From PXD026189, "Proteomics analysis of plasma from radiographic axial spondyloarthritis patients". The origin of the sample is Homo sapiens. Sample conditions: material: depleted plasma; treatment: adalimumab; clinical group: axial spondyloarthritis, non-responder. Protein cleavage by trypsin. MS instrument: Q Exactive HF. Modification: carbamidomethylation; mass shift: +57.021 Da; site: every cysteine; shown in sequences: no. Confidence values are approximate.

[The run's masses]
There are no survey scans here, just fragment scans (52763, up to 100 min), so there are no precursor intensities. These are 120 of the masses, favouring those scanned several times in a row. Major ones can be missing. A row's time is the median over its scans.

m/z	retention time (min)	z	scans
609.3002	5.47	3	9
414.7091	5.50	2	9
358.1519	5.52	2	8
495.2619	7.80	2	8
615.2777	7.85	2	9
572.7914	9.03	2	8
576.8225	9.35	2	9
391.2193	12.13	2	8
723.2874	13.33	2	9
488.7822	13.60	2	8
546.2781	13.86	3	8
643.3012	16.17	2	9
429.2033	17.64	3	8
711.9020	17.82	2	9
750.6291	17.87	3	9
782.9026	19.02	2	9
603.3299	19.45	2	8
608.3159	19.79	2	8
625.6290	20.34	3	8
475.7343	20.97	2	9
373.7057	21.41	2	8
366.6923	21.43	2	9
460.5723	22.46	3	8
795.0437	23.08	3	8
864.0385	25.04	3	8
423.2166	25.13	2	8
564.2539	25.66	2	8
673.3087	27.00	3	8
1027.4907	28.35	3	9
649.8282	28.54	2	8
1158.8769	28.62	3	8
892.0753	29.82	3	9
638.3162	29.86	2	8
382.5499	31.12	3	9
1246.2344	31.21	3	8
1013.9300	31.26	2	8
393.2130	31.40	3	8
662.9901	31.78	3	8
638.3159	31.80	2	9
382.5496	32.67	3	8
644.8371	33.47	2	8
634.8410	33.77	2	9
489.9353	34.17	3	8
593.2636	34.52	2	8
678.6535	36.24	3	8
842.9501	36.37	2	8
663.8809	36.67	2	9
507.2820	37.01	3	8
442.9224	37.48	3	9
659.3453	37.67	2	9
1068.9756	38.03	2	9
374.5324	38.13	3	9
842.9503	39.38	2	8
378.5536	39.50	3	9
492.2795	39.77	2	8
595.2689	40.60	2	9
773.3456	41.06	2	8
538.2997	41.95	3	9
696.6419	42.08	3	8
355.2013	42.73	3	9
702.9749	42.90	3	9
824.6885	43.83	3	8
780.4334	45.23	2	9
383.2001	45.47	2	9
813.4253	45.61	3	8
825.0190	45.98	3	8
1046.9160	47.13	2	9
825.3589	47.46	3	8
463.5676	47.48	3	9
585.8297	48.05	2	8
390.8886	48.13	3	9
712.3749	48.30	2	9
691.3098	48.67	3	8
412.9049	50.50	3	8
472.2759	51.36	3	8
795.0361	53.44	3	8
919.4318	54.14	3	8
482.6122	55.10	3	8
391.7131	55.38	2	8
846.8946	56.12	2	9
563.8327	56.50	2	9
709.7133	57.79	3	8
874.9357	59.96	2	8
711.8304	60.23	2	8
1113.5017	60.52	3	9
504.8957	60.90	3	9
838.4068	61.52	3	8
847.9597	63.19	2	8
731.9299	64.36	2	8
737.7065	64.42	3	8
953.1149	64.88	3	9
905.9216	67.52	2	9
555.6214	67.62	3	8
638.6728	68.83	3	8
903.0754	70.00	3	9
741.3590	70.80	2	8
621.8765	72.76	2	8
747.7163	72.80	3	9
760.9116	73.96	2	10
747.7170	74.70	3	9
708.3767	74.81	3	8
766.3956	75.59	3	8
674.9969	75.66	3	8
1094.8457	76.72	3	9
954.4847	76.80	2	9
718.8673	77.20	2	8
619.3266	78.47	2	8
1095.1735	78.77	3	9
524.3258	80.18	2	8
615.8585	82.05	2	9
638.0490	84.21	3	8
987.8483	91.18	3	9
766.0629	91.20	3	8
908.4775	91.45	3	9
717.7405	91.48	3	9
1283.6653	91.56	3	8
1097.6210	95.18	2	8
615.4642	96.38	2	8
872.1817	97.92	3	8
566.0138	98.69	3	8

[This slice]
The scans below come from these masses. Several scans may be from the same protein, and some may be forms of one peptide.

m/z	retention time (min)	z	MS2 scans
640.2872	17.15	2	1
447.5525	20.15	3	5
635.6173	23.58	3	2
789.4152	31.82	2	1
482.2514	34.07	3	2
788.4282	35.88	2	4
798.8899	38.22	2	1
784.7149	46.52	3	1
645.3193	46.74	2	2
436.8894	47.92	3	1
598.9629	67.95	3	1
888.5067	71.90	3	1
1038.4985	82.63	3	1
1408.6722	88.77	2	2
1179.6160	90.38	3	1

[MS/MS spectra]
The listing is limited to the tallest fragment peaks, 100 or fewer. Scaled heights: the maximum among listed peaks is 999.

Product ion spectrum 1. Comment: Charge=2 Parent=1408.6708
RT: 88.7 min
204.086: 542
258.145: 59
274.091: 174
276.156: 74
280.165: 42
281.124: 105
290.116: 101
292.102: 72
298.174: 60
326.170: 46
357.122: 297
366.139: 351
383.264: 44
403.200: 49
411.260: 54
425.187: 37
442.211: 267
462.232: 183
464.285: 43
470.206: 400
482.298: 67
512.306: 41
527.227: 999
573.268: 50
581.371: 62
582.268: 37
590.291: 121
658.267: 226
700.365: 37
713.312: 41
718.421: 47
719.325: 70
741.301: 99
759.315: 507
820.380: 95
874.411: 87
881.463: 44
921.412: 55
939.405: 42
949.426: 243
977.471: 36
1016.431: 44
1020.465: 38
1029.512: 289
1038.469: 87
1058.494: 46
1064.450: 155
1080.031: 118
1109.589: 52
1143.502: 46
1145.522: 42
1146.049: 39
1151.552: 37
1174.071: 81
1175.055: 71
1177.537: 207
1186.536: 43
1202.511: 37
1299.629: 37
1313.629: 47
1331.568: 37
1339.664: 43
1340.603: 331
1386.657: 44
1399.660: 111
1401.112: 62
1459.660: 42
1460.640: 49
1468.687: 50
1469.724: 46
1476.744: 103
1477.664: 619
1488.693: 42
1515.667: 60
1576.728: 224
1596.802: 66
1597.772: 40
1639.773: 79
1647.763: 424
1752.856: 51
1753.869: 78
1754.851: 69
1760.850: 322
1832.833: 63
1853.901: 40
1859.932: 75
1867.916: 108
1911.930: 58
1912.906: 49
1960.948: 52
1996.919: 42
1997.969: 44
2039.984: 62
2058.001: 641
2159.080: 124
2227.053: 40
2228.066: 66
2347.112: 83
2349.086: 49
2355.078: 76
Ranked matches: no reliable match

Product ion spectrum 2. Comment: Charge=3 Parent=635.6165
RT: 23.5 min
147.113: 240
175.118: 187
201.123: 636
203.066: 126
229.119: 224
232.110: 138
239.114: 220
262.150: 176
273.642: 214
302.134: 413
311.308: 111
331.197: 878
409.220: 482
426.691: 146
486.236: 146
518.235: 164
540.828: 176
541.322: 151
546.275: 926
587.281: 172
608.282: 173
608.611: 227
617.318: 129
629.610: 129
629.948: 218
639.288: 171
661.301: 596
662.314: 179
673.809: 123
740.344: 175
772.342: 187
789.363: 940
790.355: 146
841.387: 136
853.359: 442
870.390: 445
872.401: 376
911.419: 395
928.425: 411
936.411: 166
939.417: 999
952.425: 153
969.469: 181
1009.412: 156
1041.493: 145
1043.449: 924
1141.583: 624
Ranked matches:
#1 QQTHM[+15.9949]LDVM[+15.9949]QDHFSR, probability 99%
Source protein: Clusterin (CLU, P10909)
Peaks accounted for:
ion	m/z
y1	175.118
b2-H2O	239.114
y2	262.150
y4++	273.642
y3	409.220
b7-H2O++	426.691
y8-CH4SO++	486.236
y8++	518.235
y4	546.275
parent-H2O+++	629.610
parent-NH3+++	629.948
y5	661.301
y6-NH3	772.342
y6	789.363
b7-NH3	853.359
b7	870.390
y7-CH4SO	872.401
y7	936.411
b8-NH3	952.425

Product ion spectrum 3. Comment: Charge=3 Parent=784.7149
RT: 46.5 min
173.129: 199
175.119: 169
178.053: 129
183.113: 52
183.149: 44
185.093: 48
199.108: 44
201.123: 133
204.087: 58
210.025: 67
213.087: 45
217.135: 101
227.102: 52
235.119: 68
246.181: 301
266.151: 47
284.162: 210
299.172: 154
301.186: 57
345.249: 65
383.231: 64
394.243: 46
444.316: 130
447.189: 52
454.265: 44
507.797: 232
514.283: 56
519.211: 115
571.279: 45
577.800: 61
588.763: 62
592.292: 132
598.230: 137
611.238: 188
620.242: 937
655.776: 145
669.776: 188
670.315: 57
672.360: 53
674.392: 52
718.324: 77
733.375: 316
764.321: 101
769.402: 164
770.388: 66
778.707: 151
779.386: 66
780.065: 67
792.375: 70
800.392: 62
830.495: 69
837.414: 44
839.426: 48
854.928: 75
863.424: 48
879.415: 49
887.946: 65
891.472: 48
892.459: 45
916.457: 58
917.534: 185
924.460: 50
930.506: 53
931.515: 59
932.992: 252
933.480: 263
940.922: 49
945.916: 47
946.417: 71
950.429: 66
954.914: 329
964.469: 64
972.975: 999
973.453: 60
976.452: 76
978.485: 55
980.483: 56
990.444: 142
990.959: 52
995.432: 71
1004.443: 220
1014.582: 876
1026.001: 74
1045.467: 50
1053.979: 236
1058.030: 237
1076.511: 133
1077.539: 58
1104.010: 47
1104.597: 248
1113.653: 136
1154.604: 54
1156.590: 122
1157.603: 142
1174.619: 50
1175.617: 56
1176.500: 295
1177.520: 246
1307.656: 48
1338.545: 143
Ranked matches:
#1 VTTVASHTSDSDVPSGVTEVVVK with a potassium ion in place of a proton (+37.956 Da) (unlocalised), probability 90%
Source protein: Clusterin (CLU, P10909)
Peaks accounted for:
ion	m/z
y3++	173.129
b2-H2O	183.113
int(PS)	185.093
b2	201.123
y2	246.181
b3-H2O	284.162
y3	345.249
b4-H2O	383.231
y4	444.316
b5-H2O	454.265
y10++	507.797
b10++	519.211
b12-H2O++	611.238
b12++	620.242
b13++	669.776
parent-H2O+++	778.707
y8	830.495
y9	917.534
y18++	940.922
b19-H2O++	945.916
b19-H2O++ 13C	946.417
b19++	954.914
y19++	976.452
b20-H2O++	995.432
b20++	1004.443
y10	1014.582
y20++	1026.001
b21++	1053.979
y21++	1076.511
y11	1113.653
b13	1338.545

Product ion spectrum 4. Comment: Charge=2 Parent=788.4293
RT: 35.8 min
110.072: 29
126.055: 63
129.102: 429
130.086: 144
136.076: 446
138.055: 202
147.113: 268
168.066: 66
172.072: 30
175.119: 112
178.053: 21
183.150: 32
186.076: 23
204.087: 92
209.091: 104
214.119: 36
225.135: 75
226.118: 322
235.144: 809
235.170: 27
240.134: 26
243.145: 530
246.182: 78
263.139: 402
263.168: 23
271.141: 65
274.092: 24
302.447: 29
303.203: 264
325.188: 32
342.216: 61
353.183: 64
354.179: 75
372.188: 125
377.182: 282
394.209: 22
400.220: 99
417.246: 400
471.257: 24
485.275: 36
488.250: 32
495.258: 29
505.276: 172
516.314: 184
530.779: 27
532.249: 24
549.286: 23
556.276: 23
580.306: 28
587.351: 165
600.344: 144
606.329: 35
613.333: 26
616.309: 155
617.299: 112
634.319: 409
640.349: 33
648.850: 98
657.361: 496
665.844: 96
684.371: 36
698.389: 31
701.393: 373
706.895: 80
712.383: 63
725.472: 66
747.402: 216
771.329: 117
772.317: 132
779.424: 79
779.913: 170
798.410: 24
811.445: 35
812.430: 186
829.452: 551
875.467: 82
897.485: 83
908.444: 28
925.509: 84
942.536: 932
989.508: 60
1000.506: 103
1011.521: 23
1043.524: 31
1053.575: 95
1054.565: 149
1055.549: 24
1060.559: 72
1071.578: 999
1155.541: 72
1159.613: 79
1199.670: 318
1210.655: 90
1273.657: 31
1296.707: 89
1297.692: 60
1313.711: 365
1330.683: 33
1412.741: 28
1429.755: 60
Ranked matches:
#1 YVNKEIQNAVNGVK, probability 99%
Source protein: Clusterin (CLU, P10909)
Peaks accounted for:
ion	m/z
y1-H2O	129.102
y1-NH3	130.086
Y immonium	136.076
y1	147.113
int(NG)	172.072
int(VN)	214.119
a2	235.144
int(NK)	243.145
y2	246.182
b2	263.139
int(VNG)	271.141
y3	303.203
int(VNK)	342.216
int(NKE-H2O)	354.179
int(NKE)	372.188
b3	377.182
y4-NH3	400.220
y4	417.246
int(VNKE)	471.257
int(NKEI)	485.275
b4-NH3	488.250
b8++	495.258
b4	505.276
y5	516.314
b9++	530.779
b10++	580.306
y6	587.351
y11++	600.344
b5-H2O	616.309
b5-NH3	617.299
b5	634.319
y12-NH3++	648.850
y12++	657.361
b12++	665.844
y7-NH3	684.371
y13-NH3++	698.389
y7	701.393
y13++	706.895
b6	747.402
parent-H2O++	779.424
parent-NH3++	779.913
y8-NH3	812.430
y8	829.452
b7	875.467
y9-NH3	925.509
y9	942.536
b8	989.508
b9-NH3	1043.524
y10-H2O	1053.575
y10-NH3	1054.565
y10	1071.578
b10	1159.613
y11	1199.670
b11	1273.657
y12-NH3	1296.707
y12	1313.711
b12	1330.683
b13	1429.755

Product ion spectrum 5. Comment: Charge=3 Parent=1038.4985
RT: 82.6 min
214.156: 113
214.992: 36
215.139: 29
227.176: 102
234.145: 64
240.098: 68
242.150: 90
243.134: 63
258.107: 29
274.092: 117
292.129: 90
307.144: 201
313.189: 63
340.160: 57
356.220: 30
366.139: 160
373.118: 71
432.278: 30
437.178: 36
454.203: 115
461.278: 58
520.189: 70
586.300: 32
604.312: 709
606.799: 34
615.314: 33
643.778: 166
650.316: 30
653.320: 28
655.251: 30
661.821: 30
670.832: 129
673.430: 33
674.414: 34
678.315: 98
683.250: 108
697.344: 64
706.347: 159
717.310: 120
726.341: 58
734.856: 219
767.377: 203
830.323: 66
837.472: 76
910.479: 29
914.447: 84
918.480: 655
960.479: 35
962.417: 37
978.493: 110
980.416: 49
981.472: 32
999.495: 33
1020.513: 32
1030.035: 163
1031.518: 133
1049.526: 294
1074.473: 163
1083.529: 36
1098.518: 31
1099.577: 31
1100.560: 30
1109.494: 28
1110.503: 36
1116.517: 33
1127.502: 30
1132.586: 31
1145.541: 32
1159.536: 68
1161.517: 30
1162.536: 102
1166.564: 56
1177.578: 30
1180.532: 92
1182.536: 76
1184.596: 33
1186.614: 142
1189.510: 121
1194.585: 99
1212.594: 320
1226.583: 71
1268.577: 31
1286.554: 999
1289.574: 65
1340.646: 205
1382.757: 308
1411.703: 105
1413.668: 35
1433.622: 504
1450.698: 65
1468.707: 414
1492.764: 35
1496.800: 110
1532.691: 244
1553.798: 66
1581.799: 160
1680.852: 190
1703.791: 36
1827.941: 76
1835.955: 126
Ranked matches:
#1 ELLLEHQDAYQAGIVFPDCFYPSICK, probability 99%
Source protein: Phosphatidylinositol-glycan-specific phospholipase D (GPLD1, P80108)
Peaks accounted for:
ion	m/z
a2	215.139
int(LL)	227.176
b2	243.134
int(YQ)	292.129
y2	307.144
b3	356.220
int(PDC)	373.118
int(FPDC)	520.189
y5-H2O	586.300
y5	604.312
b10++	606.799
y10++	643.778
b11-H2O++	661.821
b11++	670.832
int(PDCFY)	683.250
b12-H2O++	697.344
b12++	706.347
y11++	717.310
b13-NH3++	726.341
b13++	734.856
y6	767.377
y7	914.447
b8-H2O	960.479
b8	978.493
b18++	1020.513
b9-H2O	1031.518
b9	1049.526
y8	1074.473
a10	1184.596
y9	1189.510
b10-H2O	1194.585
b10	1212.594
y10	1286.554
b11	1340.646
b12	1411.703
y11	1433.622
b13-H2O	1450.698
b13	1468.707
y12	1532.691
a14	1553.798
b14	1581.799
b15	1680.852
b16	1827.941
Probably co-isolated: QLPGGQNPVSYVYLEVVSK, charge 2, m/z 1039.05; its peaks: y2 234.145, b2 242.150, y7 837.472, y12 1382.757, y13 1496.800, y17 1835.955

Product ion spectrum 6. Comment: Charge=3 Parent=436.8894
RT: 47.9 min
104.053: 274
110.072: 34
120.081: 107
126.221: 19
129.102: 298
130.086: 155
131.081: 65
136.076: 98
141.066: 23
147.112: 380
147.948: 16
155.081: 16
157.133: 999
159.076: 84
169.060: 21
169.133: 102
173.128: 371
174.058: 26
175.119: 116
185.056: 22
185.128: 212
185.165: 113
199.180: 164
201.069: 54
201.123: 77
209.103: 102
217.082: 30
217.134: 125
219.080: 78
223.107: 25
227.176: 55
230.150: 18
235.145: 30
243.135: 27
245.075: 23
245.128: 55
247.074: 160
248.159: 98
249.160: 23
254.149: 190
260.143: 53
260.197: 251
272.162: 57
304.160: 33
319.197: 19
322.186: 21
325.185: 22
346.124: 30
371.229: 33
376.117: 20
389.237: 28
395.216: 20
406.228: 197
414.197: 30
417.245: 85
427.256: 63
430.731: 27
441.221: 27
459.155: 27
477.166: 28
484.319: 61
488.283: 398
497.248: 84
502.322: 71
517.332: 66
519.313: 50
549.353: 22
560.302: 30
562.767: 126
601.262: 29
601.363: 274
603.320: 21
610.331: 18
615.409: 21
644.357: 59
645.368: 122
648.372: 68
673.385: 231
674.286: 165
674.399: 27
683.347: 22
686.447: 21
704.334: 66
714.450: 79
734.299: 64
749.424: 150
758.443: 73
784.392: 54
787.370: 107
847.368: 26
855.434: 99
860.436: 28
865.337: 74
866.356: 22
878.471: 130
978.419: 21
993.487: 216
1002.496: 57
Ranked matches:
#1 ALMDETMKELK, probability 99%
Source protein: Apolipoprotein E (APOE, P02649)
Peaks accounted for:
ion	m/z
M immonium	104.053
y1-H2O	129.102
y1-NH3	130.086
y1	147.112
a2	157.133
b2	185.128
y2	260.197
int(DET)	346.124
y3-H2O	371.229
int(MDE)	376.117
y3	389.237
y7-H2O++	430.731
int(MDET)	477.166
y8++	497.248
y4	517.332
y9++	562.767
y5	648.372
y6	749.424
y7	878.471
y8	993.487

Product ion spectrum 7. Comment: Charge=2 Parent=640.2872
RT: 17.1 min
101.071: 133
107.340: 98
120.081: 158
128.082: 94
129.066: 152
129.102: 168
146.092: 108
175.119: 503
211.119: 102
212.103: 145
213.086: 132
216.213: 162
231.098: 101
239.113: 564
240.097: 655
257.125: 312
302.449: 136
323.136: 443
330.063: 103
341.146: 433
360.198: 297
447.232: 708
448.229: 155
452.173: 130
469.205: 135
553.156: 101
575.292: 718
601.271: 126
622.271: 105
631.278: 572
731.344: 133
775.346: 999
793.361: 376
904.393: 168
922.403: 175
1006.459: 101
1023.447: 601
Ranked matches:
#1 QQTEW[+31.9898]QSGQR, probability 90%
Source protein: Apolipoprotein E (APOE, P02649)
Peaks accounted for:
ion	m/z
a1	101.071
y1	175.119
int(TE-H2O)	213.086
int(TE)	231.098
b2-H2O	239.113
b2-NH3	240.097
b2	257.125
b3-NH3	341.146
y3	360.198
y4	447.232
b4-H2O	469.205
y5	575.292
parent-H2O++	631.278
y6-H2O	775.346
y6	793.361
y7-H2O	904.393
y7	922.403
y8	1023.447

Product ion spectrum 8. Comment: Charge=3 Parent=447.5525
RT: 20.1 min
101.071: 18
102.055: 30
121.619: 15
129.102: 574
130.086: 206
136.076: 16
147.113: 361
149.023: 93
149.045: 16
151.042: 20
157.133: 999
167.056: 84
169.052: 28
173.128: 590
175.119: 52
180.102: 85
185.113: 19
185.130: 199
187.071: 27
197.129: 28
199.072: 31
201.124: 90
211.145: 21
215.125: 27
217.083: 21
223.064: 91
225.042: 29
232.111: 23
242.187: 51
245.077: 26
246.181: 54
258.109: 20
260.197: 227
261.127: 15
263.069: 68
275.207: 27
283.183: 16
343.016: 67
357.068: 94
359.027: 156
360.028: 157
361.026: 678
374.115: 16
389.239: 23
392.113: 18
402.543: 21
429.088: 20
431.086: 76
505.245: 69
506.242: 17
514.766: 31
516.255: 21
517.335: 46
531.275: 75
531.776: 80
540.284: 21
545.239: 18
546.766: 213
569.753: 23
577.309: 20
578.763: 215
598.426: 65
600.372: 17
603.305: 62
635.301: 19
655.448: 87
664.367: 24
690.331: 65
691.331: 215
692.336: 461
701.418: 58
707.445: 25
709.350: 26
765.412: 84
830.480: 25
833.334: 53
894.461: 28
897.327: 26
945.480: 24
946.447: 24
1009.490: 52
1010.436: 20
Against scan 6, this peptide measures about 31.99 Da heavier. Recurring here: scan 6's b2, y1, y2, y3 and y4. Shifted by that mass, divided by the ion's charge: scan 6's y9++ to 578.763.
Ranked matches:
#1 ALM[+15.9949]DETM[+15.9949]KELK, probability 99%
Source protein: Apolipoprotein E (APOE, P02649)
Peaks accounted for:
ion	m/z
E immonium	102.055
y1-H2O	129.102
y1-NH3	130.086
y1	147.113
a2	157.133
b2	185.130
y2-H2O	242.187
y2	260.197
y3	389.239
int(M[+15.9949]DE)	392.113
y8++	505.245
y4	517.335
y9-CH4SO++	546.766
y9-H2O++	569.753
y9++	578.763
y5-CH4SO	600.372
y10-CH4SO++	603.305
y10++	635.301
y5	664.367
y6-CH4SO	701.418
y6	765.412
y7	894.461
y8	1009.490

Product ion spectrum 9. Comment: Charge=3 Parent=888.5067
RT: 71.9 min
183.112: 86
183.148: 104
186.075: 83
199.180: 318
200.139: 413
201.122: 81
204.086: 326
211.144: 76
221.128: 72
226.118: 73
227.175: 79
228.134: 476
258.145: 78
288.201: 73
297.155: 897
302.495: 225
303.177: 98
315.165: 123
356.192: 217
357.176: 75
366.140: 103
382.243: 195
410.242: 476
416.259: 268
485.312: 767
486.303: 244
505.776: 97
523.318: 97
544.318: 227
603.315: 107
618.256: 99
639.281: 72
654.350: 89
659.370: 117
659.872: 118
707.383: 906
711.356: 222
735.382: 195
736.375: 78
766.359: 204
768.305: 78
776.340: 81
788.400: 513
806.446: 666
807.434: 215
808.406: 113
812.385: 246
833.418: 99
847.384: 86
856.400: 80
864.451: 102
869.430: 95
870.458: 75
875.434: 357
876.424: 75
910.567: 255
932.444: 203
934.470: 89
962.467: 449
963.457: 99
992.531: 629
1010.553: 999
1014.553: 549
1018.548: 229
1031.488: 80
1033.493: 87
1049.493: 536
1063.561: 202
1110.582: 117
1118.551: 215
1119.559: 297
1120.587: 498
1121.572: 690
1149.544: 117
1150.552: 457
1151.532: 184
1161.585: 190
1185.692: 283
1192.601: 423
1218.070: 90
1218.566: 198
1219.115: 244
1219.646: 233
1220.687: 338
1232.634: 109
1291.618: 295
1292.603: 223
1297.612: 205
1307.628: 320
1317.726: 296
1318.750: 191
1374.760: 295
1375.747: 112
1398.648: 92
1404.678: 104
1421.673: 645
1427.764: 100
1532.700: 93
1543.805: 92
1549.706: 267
Ranked matches:
#1 LLPAQLPAEKEVGPPLPQ[+0.9840]EAVPLQK, probability 80%
Source protein: Extracellular matrix protein 1 (ECM1, Q16610), if the peptide is right
Peaks accounted for:
ion	m/z
a2	199.180
b2	227.175
y2-NH3	258.145
y4	485.312
y9++	505.776
b5	523.318
y12++	659.370
y12++ 13C	659.872
y9-H2O	992.531
y9	1010.553
y19++	1014.553
y11	1220.687
y12	1317.726
y13	1374.760

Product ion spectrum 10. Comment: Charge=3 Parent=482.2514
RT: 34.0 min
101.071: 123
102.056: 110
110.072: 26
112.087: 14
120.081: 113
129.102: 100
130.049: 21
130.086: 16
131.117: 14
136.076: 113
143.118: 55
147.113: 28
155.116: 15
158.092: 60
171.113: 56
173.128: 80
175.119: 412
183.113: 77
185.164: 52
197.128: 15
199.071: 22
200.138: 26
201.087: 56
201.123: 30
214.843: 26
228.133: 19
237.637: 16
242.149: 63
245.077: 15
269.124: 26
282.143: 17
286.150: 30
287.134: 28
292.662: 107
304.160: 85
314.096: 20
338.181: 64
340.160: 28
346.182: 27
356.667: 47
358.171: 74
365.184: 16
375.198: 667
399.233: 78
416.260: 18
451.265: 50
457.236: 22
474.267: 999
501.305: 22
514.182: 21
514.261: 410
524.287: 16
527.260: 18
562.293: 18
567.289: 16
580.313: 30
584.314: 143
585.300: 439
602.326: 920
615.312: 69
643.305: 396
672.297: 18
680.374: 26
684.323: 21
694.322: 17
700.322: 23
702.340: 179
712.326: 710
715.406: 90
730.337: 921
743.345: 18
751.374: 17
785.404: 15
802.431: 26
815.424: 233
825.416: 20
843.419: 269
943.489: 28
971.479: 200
Ranked matches:
#1 RELDESLQVAER, probability 99%
Source protein: Clusterin (CLU, P10909)
Peaks accounted for:
ion	m/z
Q immonium	101.071
E immonium	102.056
R-NH3 immonium	112.087
int(VA-CO)	143.118
y1-NH3	158.092
int(VA)	171.113
int(SL-CO)	173.128
y1	175.119
int(SL-H2O)	183.113
int(QV-CO)	200.138
int(AE)	201.087
int(SL)	201.123
int(QV)	228.133
y4++	237.637
int(LQ)	242.149
int(DE)	245.077
b2-NH3	269.124
b2	286.150
y2-NH3	287.134
y5-H2O++	292.662
y2	304.160
b6-H2O++	356.667
y3-NH3	358.171
y3	375.198
b3	399.233
y4-NH3	457.236
y4	474.267
b4	514.261
b9-NH3++	527.260
b10-H2O++	562.293
y5-H2O	584.314
y5-NH3	585.300
y5	602.326
a5	615.312
b5	643.305
a6	702.340
b6-H2O	712.326
y6	715.406
b6	730.337
a7	815.424
b7-H2O	825.416
b7	843.419
a8	943.489
b8	971.479

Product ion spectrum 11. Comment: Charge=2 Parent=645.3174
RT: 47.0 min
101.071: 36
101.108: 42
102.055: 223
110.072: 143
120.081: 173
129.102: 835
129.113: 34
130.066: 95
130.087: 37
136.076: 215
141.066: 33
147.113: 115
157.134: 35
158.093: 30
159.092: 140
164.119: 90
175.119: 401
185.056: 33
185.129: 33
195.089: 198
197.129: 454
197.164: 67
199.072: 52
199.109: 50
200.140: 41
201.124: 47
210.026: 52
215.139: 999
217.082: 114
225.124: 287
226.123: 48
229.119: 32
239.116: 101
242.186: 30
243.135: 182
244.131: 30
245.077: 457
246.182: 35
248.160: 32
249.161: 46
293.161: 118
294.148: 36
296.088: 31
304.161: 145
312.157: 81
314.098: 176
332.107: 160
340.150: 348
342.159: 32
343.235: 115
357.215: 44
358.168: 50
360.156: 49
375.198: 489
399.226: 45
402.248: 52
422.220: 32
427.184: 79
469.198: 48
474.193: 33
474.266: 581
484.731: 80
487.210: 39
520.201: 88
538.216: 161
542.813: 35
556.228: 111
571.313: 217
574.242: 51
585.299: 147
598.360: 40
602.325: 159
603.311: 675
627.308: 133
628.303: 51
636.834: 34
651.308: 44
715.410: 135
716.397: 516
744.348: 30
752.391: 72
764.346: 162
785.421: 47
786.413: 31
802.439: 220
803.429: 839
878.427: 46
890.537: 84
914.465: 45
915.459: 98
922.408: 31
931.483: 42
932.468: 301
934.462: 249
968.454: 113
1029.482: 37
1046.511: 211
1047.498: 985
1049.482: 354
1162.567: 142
Relative to scan 10, the neutral mass is about 155.11 Da lighter. Shared peaks include scan 10's y1, y2, y3 and y4.
Ranked matches:
#1 ELDESLQ[+0.9840]VAER, probability 98%
Source protein: Clusterin (CLU, P10909)
Peaks accounted for:
ion	m/z
a1	102.055
R immonium	129.113
y1-NH3	158.093
y1	175.119
int(ES-H2O)	199.072
int(SL)	201.124
a2	215.139
int(ES)	217.082
b2-H2O	225.124
int(LD)	229.119
b2	243.135
int(DE)	245.077
y2	304.161
int(DES-H2O)	314.098
int(DES)	332.107
b3-H2O	340.150
y3-NH3	358.168
y3	375.198
b4-H2O	469.198
y4	474.266
b4	487.210
b5-H2O	556.228
b5	574.242
y5-H2O	585.299
y5	603.311
y6	716.397
y7-H2O	785.421
y7-NH3	786.413
y7	803.429
y8-H2O	914.465
y8-NH3	915.459
y8	932.468
b9-H2O	968.454
y9-H2O	1029.482
y9	1047.498

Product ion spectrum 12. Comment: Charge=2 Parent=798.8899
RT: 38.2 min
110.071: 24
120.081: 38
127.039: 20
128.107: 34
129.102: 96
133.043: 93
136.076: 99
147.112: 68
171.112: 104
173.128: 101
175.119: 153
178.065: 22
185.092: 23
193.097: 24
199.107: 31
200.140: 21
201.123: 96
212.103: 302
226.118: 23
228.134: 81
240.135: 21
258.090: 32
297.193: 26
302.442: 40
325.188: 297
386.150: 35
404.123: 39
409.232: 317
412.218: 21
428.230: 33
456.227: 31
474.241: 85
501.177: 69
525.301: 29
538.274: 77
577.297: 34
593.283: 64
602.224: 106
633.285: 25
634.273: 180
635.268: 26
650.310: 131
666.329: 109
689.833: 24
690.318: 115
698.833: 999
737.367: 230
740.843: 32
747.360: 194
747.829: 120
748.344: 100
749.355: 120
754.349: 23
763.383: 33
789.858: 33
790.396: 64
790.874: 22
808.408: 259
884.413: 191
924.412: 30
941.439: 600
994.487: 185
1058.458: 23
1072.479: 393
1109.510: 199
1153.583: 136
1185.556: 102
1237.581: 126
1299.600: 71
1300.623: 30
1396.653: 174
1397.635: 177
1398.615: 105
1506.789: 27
Ranked matches:
#1 VTPNLMGHLCGNQR, probability 99%
Source protein: Extracellular matrix protein 1 (ECM1, Q16610)
Peaks accounted for:
ion	m/z
H immonium	110.071
C(cam) immonium	133.043
int(TP-CO)	171.112
a2	173.128
y1	175.119
int(TP)	199.107
int(NL-CO)	200.140
b2	201.123
int(PN)	212.103
int(NL)	228.134
int(PNL)	325.188
b4	412.218
y4-H2O	456.227
y4	474.241
b5	525.301
y10++	593.283
y5	634.273
y11++	650.310
y12-NH3++	690.318
y12++	698.833
y13-NH3++	740.843
y6	747.360
y13++	749.355
y7	884.413
y8-NH3	924.412
y8	941.439
y9	1072.479
y10	1185.556
y11	1299.600
y12	1396.653

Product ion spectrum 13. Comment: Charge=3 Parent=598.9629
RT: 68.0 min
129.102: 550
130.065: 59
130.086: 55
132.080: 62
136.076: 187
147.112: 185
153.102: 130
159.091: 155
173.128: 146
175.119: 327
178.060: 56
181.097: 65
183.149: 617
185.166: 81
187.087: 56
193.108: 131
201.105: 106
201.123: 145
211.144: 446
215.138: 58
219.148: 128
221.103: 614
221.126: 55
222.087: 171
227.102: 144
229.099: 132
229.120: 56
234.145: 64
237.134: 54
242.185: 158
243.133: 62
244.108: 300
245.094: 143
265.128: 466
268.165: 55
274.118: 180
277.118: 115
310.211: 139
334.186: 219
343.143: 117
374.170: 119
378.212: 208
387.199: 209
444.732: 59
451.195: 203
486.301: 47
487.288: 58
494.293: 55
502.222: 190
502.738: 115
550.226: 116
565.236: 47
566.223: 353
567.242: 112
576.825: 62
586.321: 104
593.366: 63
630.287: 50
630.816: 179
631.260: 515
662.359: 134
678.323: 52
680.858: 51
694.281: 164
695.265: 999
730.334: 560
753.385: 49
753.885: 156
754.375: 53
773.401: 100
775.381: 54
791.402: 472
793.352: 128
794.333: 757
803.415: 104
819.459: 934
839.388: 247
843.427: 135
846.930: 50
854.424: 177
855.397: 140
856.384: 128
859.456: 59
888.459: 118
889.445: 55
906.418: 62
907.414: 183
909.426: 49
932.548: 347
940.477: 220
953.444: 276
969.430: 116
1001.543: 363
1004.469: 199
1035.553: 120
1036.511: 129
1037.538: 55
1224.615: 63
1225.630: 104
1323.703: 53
Ranked matches:
#1 LKSWFEPLVEDM[+15.9949]Q[+0.9840]R, probability 99%
Source protein: Apolipoprotein E (APOE, P02649)
Peaks accounted for:
ion	m/z
W immonium	159.091
y1	175.119
b2	242.185
int(PLV)	310.211
int(FEP)	374.170
b6-H2O++	387.199
b7++	444.732
y3	451.195
y4-CH4SO	502.222
y8++	502.738
int(SWFE)	550.226
y4	566.223
b5	662.359
y5	695.265
y6-CH4SO	730.334
b6-H2O	773.401
b6	791.402
y6	794.333
b7	888.459
y7	907.414
y8-CH4SO	940.477
b8	1001.543
y8	1004.469

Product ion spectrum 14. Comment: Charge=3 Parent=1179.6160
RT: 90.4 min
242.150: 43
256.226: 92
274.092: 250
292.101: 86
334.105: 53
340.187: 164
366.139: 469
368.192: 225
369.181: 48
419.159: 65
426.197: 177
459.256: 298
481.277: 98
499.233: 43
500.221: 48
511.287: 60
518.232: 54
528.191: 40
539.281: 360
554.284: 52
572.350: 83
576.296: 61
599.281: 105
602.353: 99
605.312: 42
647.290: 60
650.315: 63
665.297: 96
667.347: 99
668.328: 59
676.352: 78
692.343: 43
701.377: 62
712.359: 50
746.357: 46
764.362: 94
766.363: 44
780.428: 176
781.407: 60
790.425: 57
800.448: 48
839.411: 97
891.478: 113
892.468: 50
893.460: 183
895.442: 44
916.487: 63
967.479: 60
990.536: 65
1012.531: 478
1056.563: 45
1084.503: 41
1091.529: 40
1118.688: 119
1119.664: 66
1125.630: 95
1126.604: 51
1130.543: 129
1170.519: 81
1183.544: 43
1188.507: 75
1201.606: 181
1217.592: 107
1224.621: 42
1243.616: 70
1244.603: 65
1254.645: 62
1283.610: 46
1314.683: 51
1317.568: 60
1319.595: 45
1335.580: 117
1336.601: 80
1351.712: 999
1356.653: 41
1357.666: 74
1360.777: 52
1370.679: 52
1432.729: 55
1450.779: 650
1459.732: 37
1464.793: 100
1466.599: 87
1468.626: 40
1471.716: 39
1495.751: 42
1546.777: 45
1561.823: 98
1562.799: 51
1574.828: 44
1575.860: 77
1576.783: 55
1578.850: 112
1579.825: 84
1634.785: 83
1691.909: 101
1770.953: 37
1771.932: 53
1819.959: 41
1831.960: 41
Ranked matches: none found

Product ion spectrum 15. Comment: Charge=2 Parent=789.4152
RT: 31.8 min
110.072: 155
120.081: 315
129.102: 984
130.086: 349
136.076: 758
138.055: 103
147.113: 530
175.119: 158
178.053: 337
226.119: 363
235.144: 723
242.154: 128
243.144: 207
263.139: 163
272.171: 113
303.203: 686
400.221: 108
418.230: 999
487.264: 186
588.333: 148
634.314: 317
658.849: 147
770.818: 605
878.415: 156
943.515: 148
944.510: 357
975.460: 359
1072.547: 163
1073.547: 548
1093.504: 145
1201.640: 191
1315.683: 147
Against scan 4, this peptide measures about 1.97 Da heavier. Shared peaks include scan 4's b2, b5, y1 and y3. Moved by the same mass: scan 4's y9 to 944.510, y10 to 1073.547, y11 to 1201.640, y12 to 1315.683.
Ranked matches:
#1 YVNKEIQN[+0.9840]AVN[+0.9840]GVK, probability 60%
#2 YVNKEIQ[+0.9840]NAVN[+0.9840]GVK, probability 35%
Same sequence; the site is what is uncertain.
Source protein: Clusterin (CLU, P10909)
Peaks accounted for (best match):
ion	m/z
y1-H2O	129.102
y1-NH3	130.086
Y immonium	136.076
y1	147.113
a2	235.144
int(NK)	243.144
b2	263.139
y3	303.203
y4-H2O	400.221
y4	418.230
b4-H2O	487.264
y6	588.333
b5	634.314
y9	944.510
y10	1073.547
y11	1201.640
y12	1315.683

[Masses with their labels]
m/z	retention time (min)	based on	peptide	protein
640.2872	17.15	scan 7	QQTEW[+31.9898]QSGQR	APOE
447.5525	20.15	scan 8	ALM[+15.9949]DETM[+15.9949]KELK	APOE
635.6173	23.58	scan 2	QQTHM[+15.9949]LDVM[+15.9949]QDHFSR	CLU
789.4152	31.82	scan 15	YVNKEIQN[+0.9840]AVN[+0.9840]GVK (site uncertain)	CLU
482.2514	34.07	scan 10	RELDESLQVAER	CLU
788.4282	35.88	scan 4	YVNKEIQNAVNGVK	CLU
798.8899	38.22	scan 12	VTPNLMGHLCGNQR	ECM1
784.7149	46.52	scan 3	VTTVASHTSDSDVPSGVTEVVVK, carrying a potassium ion in place of a proton (+37.956 Da) at an undetermined site	CLU
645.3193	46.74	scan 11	ELDESLQ[+0.9840]VAER	CLU
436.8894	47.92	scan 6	ALMDETMKELK	APOE
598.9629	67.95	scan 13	LKSWFEPLVEDM[+15.9949]Q[+0.9840]R	APOE
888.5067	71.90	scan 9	LLPAQLPAEKEVGPPLPQ[+0.9840]EAVPLQK (uncertain)	ECM1, if the peptide is right
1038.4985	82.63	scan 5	ELLLEHQDAYQAGIVFPDCFYPSICK	GPLD1
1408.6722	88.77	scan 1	unassigned	-
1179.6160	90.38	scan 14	unassigned	-

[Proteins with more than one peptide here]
- Scans 2, 3, 4, 10, 11 and 15: 5 peptides of Clusterin (CLU, P10909). These scans cover residues 41-54, 168-182, 325-336 and 386-408 of its 449 residues.
- Scans 6, 7, 8 and 13: 3 peptides of Apolipoprotein E (APOE, P02649). These scans cover residues 34-43, 80-90 and 279-292 of its 317 residues.